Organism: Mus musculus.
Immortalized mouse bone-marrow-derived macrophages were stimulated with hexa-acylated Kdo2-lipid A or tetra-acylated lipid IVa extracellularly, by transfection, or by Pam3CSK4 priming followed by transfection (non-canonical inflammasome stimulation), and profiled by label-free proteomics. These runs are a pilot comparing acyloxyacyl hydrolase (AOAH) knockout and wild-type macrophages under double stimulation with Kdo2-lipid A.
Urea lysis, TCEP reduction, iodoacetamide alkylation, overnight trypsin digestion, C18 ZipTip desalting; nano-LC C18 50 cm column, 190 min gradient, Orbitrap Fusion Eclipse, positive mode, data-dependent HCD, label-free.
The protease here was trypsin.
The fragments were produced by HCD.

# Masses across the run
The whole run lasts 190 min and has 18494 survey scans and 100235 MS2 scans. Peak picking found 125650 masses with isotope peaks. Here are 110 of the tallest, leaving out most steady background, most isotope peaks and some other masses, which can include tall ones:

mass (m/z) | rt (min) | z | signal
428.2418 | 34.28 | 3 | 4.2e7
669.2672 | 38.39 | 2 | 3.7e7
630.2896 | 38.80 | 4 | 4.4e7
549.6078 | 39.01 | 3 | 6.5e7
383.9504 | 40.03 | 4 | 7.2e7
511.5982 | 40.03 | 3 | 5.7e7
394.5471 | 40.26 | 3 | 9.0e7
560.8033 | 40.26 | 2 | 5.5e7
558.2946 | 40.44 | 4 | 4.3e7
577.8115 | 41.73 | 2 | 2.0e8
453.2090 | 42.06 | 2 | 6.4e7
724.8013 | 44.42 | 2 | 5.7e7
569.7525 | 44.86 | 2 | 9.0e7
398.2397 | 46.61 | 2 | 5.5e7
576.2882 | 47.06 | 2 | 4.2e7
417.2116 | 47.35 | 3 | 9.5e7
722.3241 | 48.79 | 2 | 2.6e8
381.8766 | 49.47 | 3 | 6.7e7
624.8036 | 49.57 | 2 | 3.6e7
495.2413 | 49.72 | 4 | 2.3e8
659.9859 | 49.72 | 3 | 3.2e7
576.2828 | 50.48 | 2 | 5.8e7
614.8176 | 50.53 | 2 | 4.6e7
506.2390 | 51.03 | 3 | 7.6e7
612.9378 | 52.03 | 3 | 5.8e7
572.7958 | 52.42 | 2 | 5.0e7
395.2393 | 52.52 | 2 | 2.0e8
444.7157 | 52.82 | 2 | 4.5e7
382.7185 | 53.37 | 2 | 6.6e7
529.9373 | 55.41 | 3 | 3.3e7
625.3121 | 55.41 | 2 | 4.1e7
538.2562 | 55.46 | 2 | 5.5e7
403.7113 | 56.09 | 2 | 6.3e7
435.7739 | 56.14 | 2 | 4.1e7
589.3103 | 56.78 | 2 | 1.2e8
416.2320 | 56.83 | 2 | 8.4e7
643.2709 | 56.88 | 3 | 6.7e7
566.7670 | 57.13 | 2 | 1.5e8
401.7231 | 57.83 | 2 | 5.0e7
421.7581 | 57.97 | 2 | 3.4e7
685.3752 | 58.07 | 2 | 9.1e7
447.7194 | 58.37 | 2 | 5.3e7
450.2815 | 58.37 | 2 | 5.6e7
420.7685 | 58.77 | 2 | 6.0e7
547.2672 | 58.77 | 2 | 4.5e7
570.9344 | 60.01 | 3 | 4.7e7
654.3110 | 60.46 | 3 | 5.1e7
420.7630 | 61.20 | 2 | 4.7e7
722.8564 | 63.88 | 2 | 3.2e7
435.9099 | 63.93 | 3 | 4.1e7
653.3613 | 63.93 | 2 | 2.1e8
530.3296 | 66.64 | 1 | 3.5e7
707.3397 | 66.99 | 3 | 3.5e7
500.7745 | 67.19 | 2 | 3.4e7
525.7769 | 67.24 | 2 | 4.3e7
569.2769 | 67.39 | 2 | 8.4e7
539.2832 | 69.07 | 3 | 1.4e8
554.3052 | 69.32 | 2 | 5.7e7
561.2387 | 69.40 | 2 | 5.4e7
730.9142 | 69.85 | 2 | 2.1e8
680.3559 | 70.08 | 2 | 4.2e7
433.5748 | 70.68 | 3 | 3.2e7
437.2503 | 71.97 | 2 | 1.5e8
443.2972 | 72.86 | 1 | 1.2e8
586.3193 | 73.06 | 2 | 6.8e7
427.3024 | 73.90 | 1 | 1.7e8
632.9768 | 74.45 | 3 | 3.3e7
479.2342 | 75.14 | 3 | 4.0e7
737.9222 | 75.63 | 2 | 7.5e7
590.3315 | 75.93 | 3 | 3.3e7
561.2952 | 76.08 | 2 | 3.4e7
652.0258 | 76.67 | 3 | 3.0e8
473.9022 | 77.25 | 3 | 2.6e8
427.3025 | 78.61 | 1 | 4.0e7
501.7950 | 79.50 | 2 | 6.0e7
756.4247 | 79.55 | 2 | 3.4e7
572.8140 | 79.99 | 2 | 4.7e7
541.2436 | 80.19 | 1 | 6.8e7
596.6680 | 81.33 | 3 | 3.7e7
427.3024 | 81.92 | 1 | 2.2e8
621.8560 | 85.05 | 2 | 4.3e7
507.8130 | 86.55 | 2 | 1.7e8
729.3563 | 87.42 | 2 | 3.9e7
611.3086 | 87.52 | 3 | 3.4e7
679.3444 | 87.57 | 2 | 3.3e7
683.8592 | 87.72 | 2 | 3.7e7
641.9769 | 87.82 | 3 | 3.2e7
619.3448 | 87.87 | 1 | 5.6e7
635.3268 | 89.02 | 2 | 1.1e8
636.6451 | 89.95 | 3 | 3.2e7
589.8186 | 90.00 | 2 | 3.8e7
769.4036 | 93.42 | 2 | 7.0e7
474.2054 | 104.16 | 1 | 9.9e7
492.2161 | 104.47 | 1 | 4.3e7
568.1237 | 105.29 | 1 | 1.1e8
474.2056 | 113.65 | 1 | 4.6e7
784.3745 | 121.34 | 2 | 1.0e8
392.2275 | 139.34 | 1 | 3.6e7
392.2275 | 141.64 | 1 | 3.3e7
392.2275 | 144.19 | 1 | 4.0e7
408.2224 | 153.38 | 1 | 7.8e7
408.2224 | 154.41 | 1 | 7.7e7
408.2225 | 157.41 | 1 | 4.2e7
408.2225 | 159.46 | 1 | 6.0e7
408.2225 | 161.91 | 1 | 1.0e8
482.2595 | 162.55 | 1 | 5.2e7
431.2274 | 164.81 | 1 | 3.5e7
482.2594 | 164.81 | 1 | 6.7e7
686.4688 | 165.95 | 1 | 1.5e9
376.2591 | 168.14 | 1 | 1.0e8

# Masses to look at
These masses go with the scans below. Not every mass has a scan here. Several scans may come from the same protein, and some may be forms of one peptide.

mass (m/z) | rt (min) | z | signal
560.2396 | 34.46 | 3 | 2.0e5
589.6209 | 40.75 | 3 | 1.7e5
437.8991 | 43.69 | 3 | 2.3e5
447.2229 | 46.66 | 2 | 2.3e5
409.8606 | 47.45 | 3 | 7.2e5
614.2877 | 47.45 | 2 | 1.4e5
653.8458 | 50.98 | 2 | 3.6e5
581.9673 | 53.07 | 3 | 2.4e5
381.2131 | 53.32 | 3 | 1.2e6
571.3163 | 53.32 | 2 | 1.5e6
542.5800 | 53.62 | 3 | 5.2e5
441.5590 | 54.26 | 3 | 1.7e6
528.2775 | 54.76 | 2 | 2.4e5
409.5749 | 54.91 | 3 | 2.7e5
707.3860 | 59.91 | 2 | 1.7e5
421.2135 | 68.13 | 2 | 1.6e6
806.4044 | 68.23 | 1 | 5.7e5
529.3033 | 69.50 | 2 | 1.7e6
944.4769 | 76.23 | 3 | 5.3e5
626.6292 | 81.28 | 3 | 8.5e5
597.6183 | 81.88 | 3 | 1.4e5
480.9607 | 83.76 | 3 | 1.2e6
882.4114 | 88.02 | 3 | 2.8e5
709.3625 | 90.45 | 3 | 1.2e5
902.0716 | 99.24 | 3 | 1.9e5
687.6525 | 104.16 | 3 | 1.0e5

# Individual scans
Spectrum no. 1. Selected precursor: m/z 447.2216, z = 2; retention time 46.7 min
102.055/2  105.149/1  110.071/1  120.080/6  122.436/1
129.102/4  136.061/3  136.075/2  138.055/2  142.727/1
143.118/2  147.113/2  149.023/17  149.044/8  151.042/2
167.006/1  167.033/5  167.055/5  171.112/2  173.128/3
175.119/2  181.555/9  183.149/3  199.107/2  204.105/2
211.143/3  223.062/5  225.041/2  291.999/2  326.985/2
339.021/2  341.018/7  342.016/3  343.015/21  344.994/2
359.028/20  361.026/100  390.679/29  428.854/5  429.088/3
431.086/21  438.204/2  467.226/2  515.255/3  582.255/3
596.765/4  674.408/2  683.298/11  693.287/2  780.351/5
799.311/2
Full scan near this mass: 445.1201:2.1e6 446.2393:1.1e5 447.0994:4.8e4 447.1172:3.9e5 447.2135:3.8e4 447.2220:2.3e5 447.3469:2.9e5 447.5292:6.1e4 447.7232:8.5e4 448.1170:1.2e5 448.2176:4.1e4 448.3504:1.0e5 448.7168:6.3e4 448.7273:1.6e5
Peak assignments: 102.055: imm. E, 136.075: imm. Y, 175.119: y1, 183.149: a2, 211.143: b2, 390.679: y6 2+, 467.226: y3, 582.255: y4, 683.298: y5, 780.351: y6
Peptide candidates:
#1 LPTDYER - 0.95

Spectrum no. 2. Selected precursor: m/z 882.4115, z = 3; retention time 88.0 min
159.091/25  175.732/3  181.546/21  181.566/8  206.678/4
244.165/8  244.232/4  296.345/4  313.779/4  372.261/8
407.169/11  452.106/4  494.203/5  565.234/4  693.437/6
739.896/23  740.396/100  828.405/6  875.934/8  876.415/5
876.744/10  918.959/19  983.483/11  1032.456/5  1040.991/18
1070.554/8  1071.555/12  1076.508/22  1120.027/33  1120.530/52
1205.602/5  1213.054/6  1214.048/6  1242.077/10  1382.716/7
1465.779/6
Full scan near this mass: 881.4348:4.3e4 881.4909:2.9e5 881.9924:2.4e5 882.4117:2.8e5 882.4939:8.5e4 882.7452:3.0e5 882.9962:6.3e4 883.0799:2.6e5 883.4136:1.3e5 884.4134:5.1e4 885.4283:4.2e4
Peak assignments: 159.091: imm. W, 244.165: y2, 372.261: y3, 407.169: b3, 494.203: b4, 565.234: b5, 876.415: precursor-H2O 3+, 876.744: precursor-NH3 3+, 918.959: y16 2+, 983.483: y17 2+, 1040.991: y18 2+, 1076.508: y19 2+, 1120.027: y20 2+, 1120.530: y20 2+ isotope, 1205.602: y10, 1213.054: y21 2+
Peptide candidates:
#1 YGWSADESGQVFIC(cam)SQEESIKPK - 0.90

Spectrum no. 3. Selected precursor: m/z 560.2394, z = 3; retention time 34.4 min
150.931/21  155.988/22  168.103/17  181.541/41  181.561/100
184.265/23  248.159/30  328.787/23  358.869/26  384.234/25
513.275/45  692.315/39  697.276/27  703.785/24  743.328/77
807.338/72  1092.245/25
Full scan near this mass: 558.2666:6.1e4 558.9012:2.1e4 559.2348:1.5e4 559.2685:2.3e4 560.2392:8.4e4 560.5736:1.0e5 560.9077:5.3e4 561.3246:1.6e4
Peak assignments: 248.159: y2, 384.234: b3, 513.275: b4, 692.315: y6, 743.328: b6, 807.338: y7
Peptide candidates:
#1 (cam)-RVAEDDEDDDVDTK - 0.40

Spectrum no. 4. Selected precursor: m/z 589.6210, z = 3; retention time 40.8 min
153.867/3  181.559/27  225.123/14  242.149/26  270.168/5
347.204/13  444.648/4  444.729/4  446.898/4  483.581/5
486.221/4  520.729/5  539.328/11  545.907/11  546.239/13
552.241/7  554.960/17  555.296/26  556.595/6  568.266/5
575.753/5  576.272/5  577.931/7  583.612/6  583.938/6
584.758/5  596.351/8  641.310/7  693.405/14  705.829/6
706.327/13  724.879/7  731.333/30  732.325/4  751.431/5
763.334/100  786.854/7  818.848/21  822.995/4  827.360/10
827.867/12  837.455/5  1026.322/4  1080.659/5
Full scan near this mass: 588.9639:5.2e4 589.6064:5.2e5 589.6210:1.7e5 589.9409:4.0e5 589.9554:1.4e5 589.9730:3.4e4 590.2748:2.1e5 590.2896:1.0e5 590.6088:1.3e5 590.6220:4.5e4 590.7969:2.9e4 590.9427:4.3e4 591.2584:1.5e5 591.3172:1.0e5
Peak assignments: 270.168: y5 2+, 347.204: y7 2+, 539.328: y5, 583.612: precursor-H2O 3+, 583.938: precursor-NH3 3+, 596.351: y6, 693.405: y7, 837.455: y9
Peptide candidates:
#1 SDSKPTPGC(cam)SGPGPAPVR - 0.60

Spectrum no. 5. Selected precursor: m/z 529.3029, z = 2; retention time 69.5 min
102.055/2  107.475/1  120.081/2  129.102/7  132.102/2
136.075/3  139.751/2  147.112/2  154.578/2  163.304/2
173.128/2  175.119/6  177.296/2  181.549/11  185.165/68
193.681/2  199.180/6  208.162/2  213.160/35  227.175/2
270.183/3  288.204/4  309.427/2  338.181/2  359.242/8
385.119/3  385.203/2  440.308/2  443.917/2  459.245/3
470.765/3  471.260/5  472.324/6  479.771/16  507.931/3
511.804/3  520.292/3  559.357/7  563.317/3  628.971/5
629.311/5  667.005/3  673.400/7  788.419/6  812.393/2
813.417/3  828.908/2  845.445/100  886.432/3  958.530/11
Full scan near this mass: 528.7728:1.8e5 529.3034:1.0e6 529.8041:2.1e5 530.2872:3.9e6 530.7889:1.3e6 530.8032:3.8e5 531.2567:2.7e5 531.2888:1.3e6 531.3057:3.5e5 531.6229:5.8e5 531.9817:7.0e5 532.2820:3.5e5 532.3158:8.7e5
Peak assignments: 175.119: y1, 185.165: a2, 213.160: b2, 270.183: b3, 288.204: y2, 359.242: y3, 385.203: b4, 470.765: y9-H2O 2+, 471.260: y9-NH3 2+, 472.324: y4, 479.771: y9 2+, 520.292: precursor-H2O 2+, 559.357: y5, 673.400: y6, 788.419: y7, 845.445: y8, 958.530: y9
Peptide candidates:
#1 VLGDNSLAIR - 0.99

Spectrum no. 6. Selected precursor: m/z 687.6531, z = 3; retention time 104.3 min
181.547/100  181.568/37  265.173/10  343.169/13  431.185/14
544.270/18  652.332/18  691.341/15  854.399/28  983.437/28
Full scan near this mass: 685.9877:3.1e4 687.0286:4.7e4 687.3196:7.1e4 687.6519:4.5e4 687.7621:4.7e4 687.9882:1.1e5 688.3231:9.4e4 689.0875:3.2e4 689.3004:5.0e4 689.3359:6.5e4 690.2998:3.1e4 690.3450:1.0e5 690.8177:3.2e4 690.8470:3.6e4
Peak assignments: 544.270: y5, 691.341: y6, 854.399: y7, 983.437: y8
Peptide candidates:
#1 TAQEAYESVVEYFGENPK - 0.60

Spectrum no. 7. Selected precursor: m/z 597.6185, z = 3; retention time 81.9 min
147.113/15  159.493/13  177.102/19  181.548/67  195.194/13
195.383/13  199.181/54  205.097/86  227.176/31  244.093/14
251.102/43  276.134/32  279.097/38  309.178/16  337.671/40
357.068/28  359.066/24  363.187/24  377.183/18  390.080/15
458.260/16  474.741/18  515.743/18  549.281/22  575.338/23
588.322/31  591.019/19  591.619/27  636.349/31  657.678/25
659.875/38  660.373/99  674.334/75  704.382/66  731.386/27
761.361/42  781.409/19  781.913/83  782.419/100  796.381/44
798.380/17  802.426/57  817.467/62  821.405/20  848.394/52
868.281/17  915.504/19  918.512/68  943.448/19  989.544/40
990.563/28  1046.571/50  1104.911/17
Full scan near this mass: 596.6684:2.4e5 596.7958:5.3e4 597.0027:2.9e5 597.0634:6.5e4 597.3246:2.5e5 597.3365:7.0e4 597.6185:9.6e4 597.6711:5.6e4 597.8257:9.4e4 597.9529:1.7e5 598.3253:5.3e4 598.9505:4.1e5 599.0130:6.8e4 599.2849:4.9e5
Peak assignments: 147.113: y1, 337.671: y6 2+, 515.743: b9 2+, 591.619: precursor-H2O 3+, 636.349: b6, 674.334: y6, 761.361: y7, 796.381: b7, 848.394: y8, 943.448: b8
Peptide candidates:
#1 KGFGFVC(cam)FSSPEEATK - 0.90

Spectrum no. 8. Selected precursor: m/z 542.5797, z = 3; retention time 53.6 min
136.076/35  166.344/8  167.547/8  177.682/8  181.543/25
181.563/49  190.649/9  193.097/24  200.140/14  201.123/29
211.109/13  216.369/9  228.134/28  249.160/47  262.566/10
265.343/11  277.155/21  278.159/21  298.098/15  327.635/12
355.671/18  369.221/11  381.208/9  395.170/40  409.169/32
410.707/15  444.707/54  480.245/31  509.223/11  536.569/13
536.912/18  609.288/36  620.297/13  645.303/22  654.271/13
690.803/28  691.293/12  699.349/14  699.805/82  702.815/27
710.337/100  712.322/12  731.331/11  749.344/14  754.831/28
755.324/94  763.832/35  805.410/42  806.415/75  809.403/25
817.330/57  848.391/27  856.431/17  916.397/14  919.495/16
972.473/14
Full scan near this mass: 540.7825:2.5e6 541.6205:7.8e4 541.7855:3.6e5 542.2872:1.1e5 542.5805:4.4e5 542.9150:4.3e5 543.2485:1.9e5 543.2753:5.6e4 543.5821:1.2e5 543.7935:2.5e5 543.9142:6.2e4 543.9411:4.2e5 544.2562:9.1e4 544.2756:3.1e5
Peak assignments: 136.076: imm. Y, 200.140: a2, 201.123: VT internal, 211.109: b2-NH3, 228.134: b2, 298.098: C(cam)H internal, 327.635: b5 2+, 355.671: y6 2+, 409.169: b6 2+, 480.245: y4, 509.223: b8 2+, 609.288: y5, 654.271: b5, 690.803: y11-H2O 2+, 691.293: y11-NH3 2+, 699.805: y11 2+, 710.337: y6, 754.831: y12-H2O 2+, 755.324: y12-NH3 2+, 763.832: y12 2+, 809.403: y7, 817.330: b6, 916.397: b7, 972.473: y8
Peptide candidates:
#1 VQC(cam)HEYVTEGFEK - 0.99

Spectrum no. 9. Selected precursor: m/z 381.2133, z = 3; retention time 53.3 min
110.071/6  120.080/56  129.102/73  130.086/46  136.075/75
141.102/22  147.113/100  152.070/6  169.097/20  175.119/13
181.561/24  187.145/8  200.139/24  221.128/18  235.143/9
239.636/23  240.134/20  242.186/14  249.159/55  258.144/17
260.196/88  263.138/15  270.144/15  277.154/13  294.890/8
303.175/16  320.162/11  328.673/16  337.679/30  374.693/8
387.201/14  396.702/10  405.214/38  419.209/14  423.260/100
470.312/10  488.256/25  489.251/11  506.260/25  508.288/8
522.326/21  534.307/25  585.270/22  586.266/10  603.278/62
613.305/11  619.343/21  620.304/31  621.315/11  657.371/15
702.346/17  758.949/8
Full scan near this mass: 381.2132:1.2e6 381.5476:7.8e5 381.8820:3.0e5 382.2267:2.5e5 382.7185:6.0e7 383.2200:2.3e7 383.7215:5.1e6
Peak assignments: 120.080: imm. F, 129.102: y1-H2O, 130.086: y1-NH3, 136.075: imm. Y, 147.113: y1, 235.143: VY-CO internal, 240.134: b2-H2O, 242.186: y2-H2O, 249.159: YI-CO internal, 258.144: b2, 260.196: y2, 263.138: VY internal, 277.154: YI internal, 387.201: b3-H2O, 405.214: b3, 423.260: y3, 506.260: b4, 522.326: y4, 603.278: b5-NH3, 619.343: y5-NH3, 620.304: b5, 702.346: b6-NH3
Peptide candidates:
#1 KEFTNVYIK - 0.99

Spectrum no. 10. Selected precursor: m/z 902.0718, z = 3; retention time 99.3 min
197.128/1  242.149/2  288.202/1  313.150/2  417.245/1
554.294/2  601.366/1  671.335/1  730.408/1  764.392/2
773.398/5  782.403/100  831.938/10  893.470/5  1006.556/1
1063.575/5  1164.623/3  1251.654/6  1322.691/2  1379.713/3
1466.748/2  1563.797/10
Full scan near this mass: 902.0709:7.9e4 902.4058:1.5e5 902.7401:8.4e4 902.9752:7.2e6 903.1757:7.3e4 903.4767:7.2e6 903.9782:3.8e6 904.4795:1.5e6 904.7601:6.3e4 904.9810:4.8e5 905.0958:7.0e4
Peak assignments: no ion series assigned
Peptide candidates: unknown
Part of the spectrum fits: AAVPSGASTGIYEALELR, 2+, precursor 902.98. Ions: 242.149: b3, 288.202: y2, 417.245: y3, 554.294: b7, 601.366: y5, 730.408: y6, 893.470: y7, 1006.556: y8, 1063.575: y9, 1164.623: y10, 1251.654: y11, 1322.691: y12, 1379.713: y13, 1466.748: y14, 1563.797: y15

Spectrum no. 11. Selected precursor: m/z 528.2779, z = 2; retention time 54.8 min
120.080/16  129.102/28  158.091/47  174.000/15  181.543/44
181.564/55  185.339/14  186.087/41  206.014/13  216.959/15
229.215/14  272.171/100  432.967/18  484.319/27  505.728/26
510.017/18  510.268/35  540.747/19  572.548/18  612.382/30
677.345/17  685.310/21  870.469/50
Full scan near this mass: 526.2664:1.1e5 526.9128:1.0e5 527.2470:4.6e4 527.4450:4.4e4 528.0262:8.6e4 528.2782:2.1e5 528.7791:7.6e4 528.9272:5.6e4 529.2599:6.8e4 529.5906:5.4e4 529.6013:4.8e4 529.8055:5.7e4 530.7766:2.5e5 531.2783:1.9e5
Peak assignments: no ion series assigned
Peptide candidates: none found

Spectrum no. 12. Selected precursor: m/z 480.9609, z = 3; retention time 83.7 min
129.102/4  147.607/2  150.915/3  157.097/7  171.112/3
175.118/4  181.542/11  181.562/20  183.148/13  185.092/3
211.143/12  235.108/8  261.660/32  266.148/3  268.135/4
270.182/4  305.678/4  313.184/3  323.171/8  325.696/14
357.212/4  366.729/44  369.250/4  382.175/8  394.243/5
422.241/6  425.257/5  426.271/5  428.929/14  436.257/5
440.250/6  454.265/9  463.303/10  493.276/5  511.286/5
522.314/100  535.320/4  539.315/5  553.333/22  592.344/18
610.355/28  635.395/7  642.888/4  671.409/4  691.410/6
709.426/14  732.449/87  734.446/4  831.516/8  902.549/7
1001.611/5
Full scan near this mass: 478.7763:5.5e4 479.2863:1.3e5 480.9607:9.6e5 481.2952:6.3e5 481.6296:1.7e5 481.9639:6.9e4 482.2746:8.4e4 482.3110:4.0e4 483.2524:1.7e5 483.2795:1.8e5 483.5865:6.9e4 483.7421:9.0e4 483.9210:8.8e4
Peak assignments: 157.097: a2, 175.118: y1, 183.148: IP-CO internal, 185.092: b2, 211.143: IP internal, 261.660: y4 2+, 270.182: a3, 366.729: y6 2+, 425.257: y3, 522.314: y4, 691.410: b7-H2O, 709.426: b7, 732.449: y6
Peptide candidates:
#1 PSLNAILIPPHLR - 0.35
#2 PSLNAILPIPHLR - 0.15
The peaks leave doubt about the order of one residue pair.

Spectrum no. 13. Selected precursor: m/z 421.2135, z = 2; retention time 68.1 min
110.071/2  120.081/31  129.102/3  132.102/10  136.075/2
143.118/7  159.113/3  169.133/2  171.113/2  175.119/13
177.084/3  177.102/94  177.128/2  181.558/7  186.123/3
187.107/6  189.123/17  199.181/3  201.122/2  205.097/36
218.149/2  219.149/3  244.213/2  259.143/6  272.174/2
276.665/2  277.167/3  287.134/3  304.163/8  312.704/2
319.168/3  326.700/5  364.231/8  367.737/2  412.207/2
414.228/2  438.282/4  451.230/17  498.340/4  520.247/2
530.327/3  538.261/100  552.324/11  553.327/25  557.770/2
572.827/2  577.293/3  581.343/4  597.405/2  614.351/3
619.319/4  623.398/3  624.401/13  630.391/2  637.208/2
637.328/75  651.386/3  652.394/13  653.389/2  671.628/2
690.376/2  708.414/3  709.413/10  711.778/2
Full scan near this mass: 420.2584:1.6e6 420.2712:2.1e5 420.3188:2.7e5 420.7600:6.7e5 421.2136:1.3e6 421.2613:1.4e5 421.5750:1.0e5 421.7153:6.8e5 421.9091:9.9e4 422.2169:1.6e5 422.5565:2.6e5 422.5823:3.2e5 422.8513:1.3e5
Peak assignments: 120.081: imm. F, 159.113: VS-CO internal, 175.119: y1, 177.102: a2, 187.107: VS internal, 205.097: b2, 287.134: y2-NH3, 304.163: b3, 319.168: y5 2+, 412.207: precursor-H2O 2+, 451.230: y3, 520.247: b5-H2O, 538.261: b5, 619.319: y5-H2O, 637.328: y5
Peptide candidates:
#1 GFVSFER - 0.90

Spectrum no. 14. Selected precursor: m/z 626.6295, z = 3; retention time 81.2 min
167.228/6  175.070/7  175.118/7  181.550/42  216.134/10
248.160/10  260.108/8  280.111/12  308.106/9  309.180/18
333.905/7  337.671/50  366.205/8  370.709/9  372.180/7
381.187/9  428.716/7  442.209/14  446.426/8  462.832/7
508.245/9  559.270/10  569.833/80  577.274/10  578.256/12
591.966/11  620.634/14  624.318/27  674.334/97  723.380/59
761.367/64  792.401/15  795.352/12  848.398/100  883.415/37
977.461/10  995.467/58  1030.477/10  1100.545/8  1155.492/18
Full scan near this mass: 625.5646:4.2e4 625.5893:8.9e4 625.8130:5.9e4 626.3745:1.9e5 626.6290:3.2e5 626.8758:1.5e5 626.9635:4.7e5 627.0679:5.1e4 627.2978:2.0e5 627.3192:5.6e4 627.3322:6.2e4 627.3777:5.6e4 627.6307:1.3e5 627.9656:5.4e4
Relative to scan 7, the neutral mass is about 87.03 Da heavier. Recurring here: scan 7's y6, y6 2+, y7 and y8. Moved by the same mass: that scan's b6 to 723.380 (b7 here), b7 to 883.415 (b8 here), b8 to 1030.477 (b9 here).
Peak assignments: 175.070: SS internal, 216.134: b2, 248.160: y2, 260.108: VC(cam) internal, 280.111: C(cam)F-CO internal, 308.106: C(cam)F internal, 337.671: y6 2+, 372.180: y7-H2O 2+, 381.187: y7 2+, 442.209: b8 2+, 578.256: y10 2+, 624.318: b6, 674.334: y6, 723.380: b7, 761.367: y7, 848.398: y8, 883.415: b8, 977.461: y9-H2O, 995.467: y9, 1030.477: b9, 1155.492: y10
Peptide candidates:
#1 SKGFGFVC(cam)FSSPEEATK - 0.99

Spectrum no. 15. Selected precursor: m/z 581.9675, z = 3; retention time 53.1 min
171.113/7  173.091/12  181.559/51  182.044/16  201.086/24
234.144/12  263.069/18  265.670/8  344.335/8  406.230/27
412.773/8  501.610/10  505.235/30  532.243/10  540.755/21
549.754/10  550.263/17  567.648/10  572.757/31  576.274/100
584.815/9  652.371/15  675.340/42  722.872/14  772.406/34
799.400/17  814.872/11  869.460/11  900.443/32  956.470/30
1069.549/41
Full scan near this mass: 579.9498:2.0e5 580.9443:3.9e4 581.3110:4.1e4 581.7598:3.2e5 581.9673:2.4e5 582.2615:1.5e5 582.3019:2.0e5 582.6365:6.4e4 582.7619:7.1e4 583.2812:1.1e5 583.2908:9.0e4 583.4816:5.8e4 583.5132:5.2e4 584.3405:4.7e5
Peak assignments: 171.113: VA internal, 173.091: a2, 201.086: b2, 505.235: y4, 576.274: y5, 584.815: b12 2+, 675.340: y6, 722.872: y14 2+, 772.406: y15 2+, 956.470: b10, 1069.549: b11
Peptide candidates:
#1 AEVAEKGDVGLVAENSR - 0.90

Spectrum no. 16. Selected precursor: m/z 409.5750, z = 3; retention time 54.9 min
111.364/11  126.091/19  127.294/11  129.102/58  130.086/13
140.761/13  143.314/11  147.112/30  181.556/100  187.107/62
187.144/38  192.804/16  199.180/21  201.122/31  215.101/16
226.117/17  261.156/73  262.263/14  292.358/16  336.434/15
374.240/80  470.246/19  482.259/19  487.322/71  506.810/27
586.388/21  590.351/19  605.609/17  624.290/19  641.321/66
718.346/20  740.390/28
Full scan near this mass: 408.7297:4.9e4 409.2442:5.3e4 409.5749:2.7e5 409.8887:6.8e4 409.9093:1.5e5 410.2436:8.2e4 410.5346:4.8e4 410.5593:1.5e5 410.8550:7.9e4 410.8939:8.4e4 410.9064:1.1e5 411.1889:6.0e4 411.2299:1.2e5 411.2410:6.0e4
Peak assignments: 129.102: y1-H2O, 130.086: y1-NH3, 147.112: y1, 187.107: a2, 215.101: b2, 261.156: y2, 374.240: y3, 487.322: y4, 506.810: y9 2+, 586.388: y5, 624.290: b6-NH3, 641.321: b6, 740.390: b7
Peptide candidates:
#1 DVKPSNVLINK - 0.99

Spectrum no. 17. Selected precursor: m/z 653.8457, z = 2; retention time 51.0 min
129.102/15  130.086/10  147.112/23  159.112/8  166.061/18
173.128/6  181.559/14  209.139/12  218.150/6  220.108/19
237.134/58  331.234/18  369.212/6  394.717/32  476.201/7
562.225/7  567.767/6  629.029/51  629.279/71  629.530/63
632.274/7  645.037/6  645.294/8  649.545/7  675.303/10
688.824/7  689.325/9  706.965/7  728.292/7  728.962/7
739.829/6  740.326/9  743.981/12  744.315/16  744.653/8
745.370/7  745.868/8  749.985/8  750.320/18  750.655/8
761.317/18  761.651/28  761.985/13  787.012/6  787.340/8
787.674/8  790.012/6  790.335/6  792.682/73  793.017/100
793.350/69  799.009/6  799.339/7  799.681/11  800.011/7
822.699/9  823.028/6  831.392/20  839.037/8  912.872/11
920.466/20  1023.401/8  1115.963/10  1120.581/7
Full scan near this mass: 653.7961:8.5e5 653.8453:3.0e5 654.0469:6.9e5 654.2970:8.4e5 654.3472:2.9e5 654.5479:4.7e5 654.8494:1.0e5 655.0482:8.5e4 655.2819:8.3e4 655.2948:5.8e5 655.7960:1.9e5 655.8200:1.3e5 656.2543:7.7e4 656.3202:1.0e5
Peak assignments: 129.102: y1-H2O, 130.086: y1-NH3, 147.112: y1, 159.112: a2, 369.212: b4-H2O, 920.466: y8, 1120.581: y10
Peptide candidates:
#1 SVTVSNEIQTTK - 0.55

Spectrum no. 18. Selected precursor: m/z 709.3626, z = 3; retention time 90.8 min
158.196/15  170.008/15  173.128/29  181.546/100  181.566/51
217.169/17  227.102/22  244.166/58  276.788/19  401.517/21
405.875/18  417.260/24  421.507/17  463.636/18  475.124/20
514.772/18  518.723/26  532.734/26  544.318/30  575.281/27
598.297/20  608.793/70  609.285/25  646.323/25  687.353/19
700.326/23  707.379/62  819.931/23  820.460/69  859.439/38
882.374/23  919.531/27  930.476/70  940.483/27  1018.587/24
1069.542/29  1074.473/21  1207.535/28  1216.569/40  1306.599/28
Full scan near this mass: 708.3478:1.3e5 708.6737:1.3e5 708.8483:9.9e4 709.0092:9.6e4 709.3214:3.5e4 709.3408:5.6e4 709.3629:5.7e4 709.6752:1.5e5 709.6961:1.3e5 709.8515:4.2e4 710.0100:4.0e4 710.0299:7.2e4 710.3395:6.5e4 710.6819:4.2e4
Peak assignments: 544.318: y4, 707.379: y5, 820.460: y6, 882.374: b9, 919.531: y7, 1207.535: b12, 1306.599: b13
Peptide candidates:
#1 TGP(ox)C(cam)PQGPAPEVVIYQQLR - 0.10
#2 TGPC(cam)P(ox)QGPAPEVVIYQQLR - 0.10
#3 TGPC(cam)PQGP(ox)APEVVIYQQLR - 0.10
The fragments leave the site open.

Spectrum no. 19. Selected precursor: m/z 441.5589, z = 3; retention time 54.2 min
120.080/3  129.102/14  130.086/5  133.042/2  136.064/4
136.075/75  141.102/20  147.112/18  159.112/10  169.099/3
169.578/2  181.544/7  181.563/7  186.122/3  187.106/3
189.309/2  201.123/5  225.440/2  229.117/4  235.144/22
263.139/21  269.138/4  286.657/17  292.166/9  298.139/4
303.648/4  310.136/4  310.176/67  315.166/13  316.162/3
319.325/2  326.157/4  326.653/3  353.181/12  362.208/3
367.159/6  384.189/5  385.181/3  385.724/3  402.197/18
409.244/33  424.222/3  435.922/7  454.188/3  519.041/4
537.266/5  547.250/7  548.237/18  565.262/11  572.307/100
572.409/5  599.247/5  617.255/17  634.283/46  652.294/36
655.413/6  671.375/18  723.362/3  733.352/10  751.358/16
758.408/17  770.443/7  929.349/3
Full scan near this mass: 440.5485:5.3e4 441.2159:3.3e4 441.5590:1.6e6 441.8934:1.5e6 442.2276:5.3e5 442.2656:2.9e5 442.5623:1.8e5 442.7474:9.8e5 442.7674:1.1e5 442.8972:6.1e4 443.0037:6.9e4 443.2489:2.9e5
Peak assignments: 129.102: y1-H2O, 130.086: y1-NH3, 136.075: imm. Y, 147.112: y1, 159.112: SV-CO internal, 186.122: b1, 187.106: SV internal, 235.144: VY-CO internal, 263.139: VY internal, 286.657: y4 2+, 292.166: y2-H2O, 298.139: b2-NH3, 310.176: y2, 315.166: b2, 326.653: b5 2+, 362.208: VYV internal, 384.189: b3-H2O, 402.197: b3, 409.244: y3, 537.266: a4, 547.250: b4-H2O, 548.237: b4-NH3, 565.262: b4, 572.307: y4, 634.283: b5-H2O, 652.294: b5, 671.375: y5, 723.362: a6, 733.352: b6-H2O, 751.358: b6, 758.408: y6
Peptide candidates:
#1 (cam)-KESYSVYVYK - 0.85
#2 K(cam)ESYSVYVYK - 0.05
The fragments leave the site open.

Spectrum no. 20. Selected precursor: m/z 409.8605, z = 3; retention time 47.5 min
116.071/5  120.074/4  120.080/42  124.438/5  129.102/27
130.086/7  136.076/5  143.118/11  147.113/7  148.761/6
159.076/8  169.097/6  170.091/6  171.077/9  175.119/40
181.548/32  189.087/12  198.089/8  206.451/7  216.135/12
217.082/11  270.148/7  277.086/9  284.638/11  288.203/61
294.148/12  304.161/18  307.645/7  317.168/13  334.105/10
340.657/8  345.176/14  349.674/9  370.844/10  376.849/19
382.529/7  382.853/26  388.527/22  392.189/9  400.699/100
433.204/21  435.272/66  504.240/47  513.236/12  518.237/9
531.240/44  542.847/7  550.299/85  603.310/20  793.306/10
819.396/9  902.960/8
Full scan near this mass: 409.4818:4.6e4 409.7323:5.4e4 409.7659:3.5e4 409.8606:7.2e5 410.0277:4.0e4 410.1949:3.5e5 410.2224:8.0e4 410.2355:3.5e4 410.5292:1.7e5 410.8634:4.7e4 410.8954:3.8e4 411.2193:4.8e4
Peak assignments: 120.080: imm. F, 175.119: y1, 189.087: SE-CO internal, 216.135: b2, 217.082: SE internal, 277.086: EM(ox) internal, 288.203: y2, 334.105: GEM(ox) internal, 340.657: y5-NH3 2+, 345.176: b3, 388.527: precursor-CH4SO 3+, 435.272: y3, 513.236: b5-H2O, 531.240: b5, 550.299: y4, 793.306: b7, 819.396: y7-CH4SO
Peptide candidates:
#1 KSEGEM(ox)DFLR - 0.99

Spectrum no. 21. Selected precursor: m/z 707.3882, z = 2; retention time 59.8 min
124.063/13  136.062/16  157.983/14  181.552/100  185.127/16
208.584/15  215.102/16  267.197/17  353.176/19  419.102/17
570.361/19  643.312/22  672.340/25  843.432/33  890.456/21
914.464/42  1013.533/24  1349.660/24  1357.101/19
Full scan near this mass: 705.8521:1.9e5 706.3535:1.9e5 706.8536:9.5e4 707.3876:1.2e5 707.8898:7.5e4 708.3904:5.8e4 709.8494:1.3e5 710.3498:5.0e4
Peak assignments: 643.312: y6, 843.432: y8, 914.464: y9, 1013.533: y10
Peptide candidates:
#1 VTTVVATVGQGPER - 0.90

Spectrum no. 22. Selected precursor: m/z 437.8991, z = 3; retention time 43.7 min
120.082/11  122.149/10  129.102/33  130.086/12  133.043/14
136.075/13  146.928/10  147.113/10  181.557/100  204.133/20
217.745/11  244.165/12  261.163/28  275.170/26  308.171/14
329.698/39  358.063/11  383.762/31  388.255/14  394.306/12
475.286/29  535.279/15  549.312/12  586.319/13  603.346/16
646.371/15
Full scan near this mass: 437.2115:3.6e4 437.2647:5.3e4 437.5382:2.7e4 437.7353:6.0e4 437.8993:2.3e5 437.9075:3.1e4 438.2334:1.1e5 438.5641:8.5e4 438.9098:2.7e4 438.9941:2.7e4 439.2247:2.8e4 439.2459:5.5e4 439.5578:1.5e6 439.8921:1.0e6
Peak assignments: 129.102: y1-H2O, 130.086: y1-NH3, 133.043: imm. C(cam), 147.113: y1, 204.133: y2, 275.170: y3, 308.171: b3, 388.255: y4, 475.286: y5, 549.312: b5, 586.319: y6-NH3, 603.346: y6
Peptide candidates:
#1 AVHQLC(cam)QSLAGK - 0.99

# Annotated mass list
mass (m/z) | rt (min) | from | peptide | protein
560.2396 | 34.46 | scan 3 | (cam)-RVAEDDEDDDVDTK (only a guess) | Ptma, if the peptide is right
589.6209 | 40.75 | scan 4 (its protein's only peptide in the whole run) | SDSKPTPGC(cam)SGPGPAPVR (uncertain) | Tsen15, if the peptide is right (rests on one peptide)
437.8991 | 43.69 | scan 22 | AVHQLC(cam)QSLAGK | Qdpr
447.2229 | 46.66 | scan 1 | LPTDYER | Fmnl1
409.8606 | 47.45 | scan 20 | KSEGEM(ox)DFLR | Eif3l
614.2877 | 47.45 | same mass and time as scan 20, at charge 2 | KSEGEM(ox)DFLR | Eif3l
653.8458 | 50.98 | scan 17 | SVTVSNEIQTTK (uncertain) | a variant or close relative of Capza1, if the peptide is right
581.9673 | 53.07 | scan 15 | AEVAEKGDVGLVAENSR | Lig1
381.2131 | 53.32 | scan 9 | KEFTNVYIK | Pabpc1
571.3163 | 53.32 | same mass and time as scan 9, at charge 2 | KEFTNVYIK | Pabpc1
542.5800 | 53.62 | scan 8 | VQC(cam)HEYVTEGFEK | Ptgr1
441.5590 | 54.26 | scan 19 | (cam)-KESYSVYVYK (site uncertain) | H2bc4 (or a close relative)
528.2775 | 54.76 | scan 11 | unlabelled | -
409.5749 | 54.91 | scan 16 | DVKPSNVLINK | Map2k3
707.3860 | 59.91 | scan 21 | VTTVVATVGQGPER | Gsk3a
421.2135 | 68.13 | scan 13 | GFVSFER | Pabpc1
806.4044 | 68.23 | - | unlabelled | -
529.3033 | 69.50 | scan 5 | VLGDNSLAIR | Got1
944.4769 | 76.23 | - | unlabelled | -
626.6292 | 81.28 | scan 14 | SKGFGFVC(cam)FSSPEEATK | Pabpc1 (or a close relative)
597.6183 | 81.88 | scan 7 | KGFGFVC(cam)FSSPEEATK | Pabpc1 (or a close relative)
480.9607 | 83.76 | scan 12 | PSLNAILIPPHLR (only a guess) | Gsk3a, if the peptide is right
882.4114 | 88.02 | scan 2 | YGWSADESGQVFIC(cam)SQEESIKPK | Eif3k
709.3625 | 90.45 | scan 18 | TGP(ox)C(cam)PQGPAPEVVIYQQLR (only a guess) | Ptgr1, if the peptide is right
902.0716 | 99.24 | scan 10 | unlabelled | -
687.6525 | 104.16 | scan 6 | TAQEAYESVVEYFGENPK (uncertain) | Fmnl1, if the peptide is right

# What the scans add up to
- Scans 7, 9, 13 and 14: 4 peptides of Polyadenylate-binding protein 1 (Pabpc1, P29341). These scans cover residues 188-196, 234-240 and 332-348 of its 636 residues. 2 of the peptides could also come from a close relative.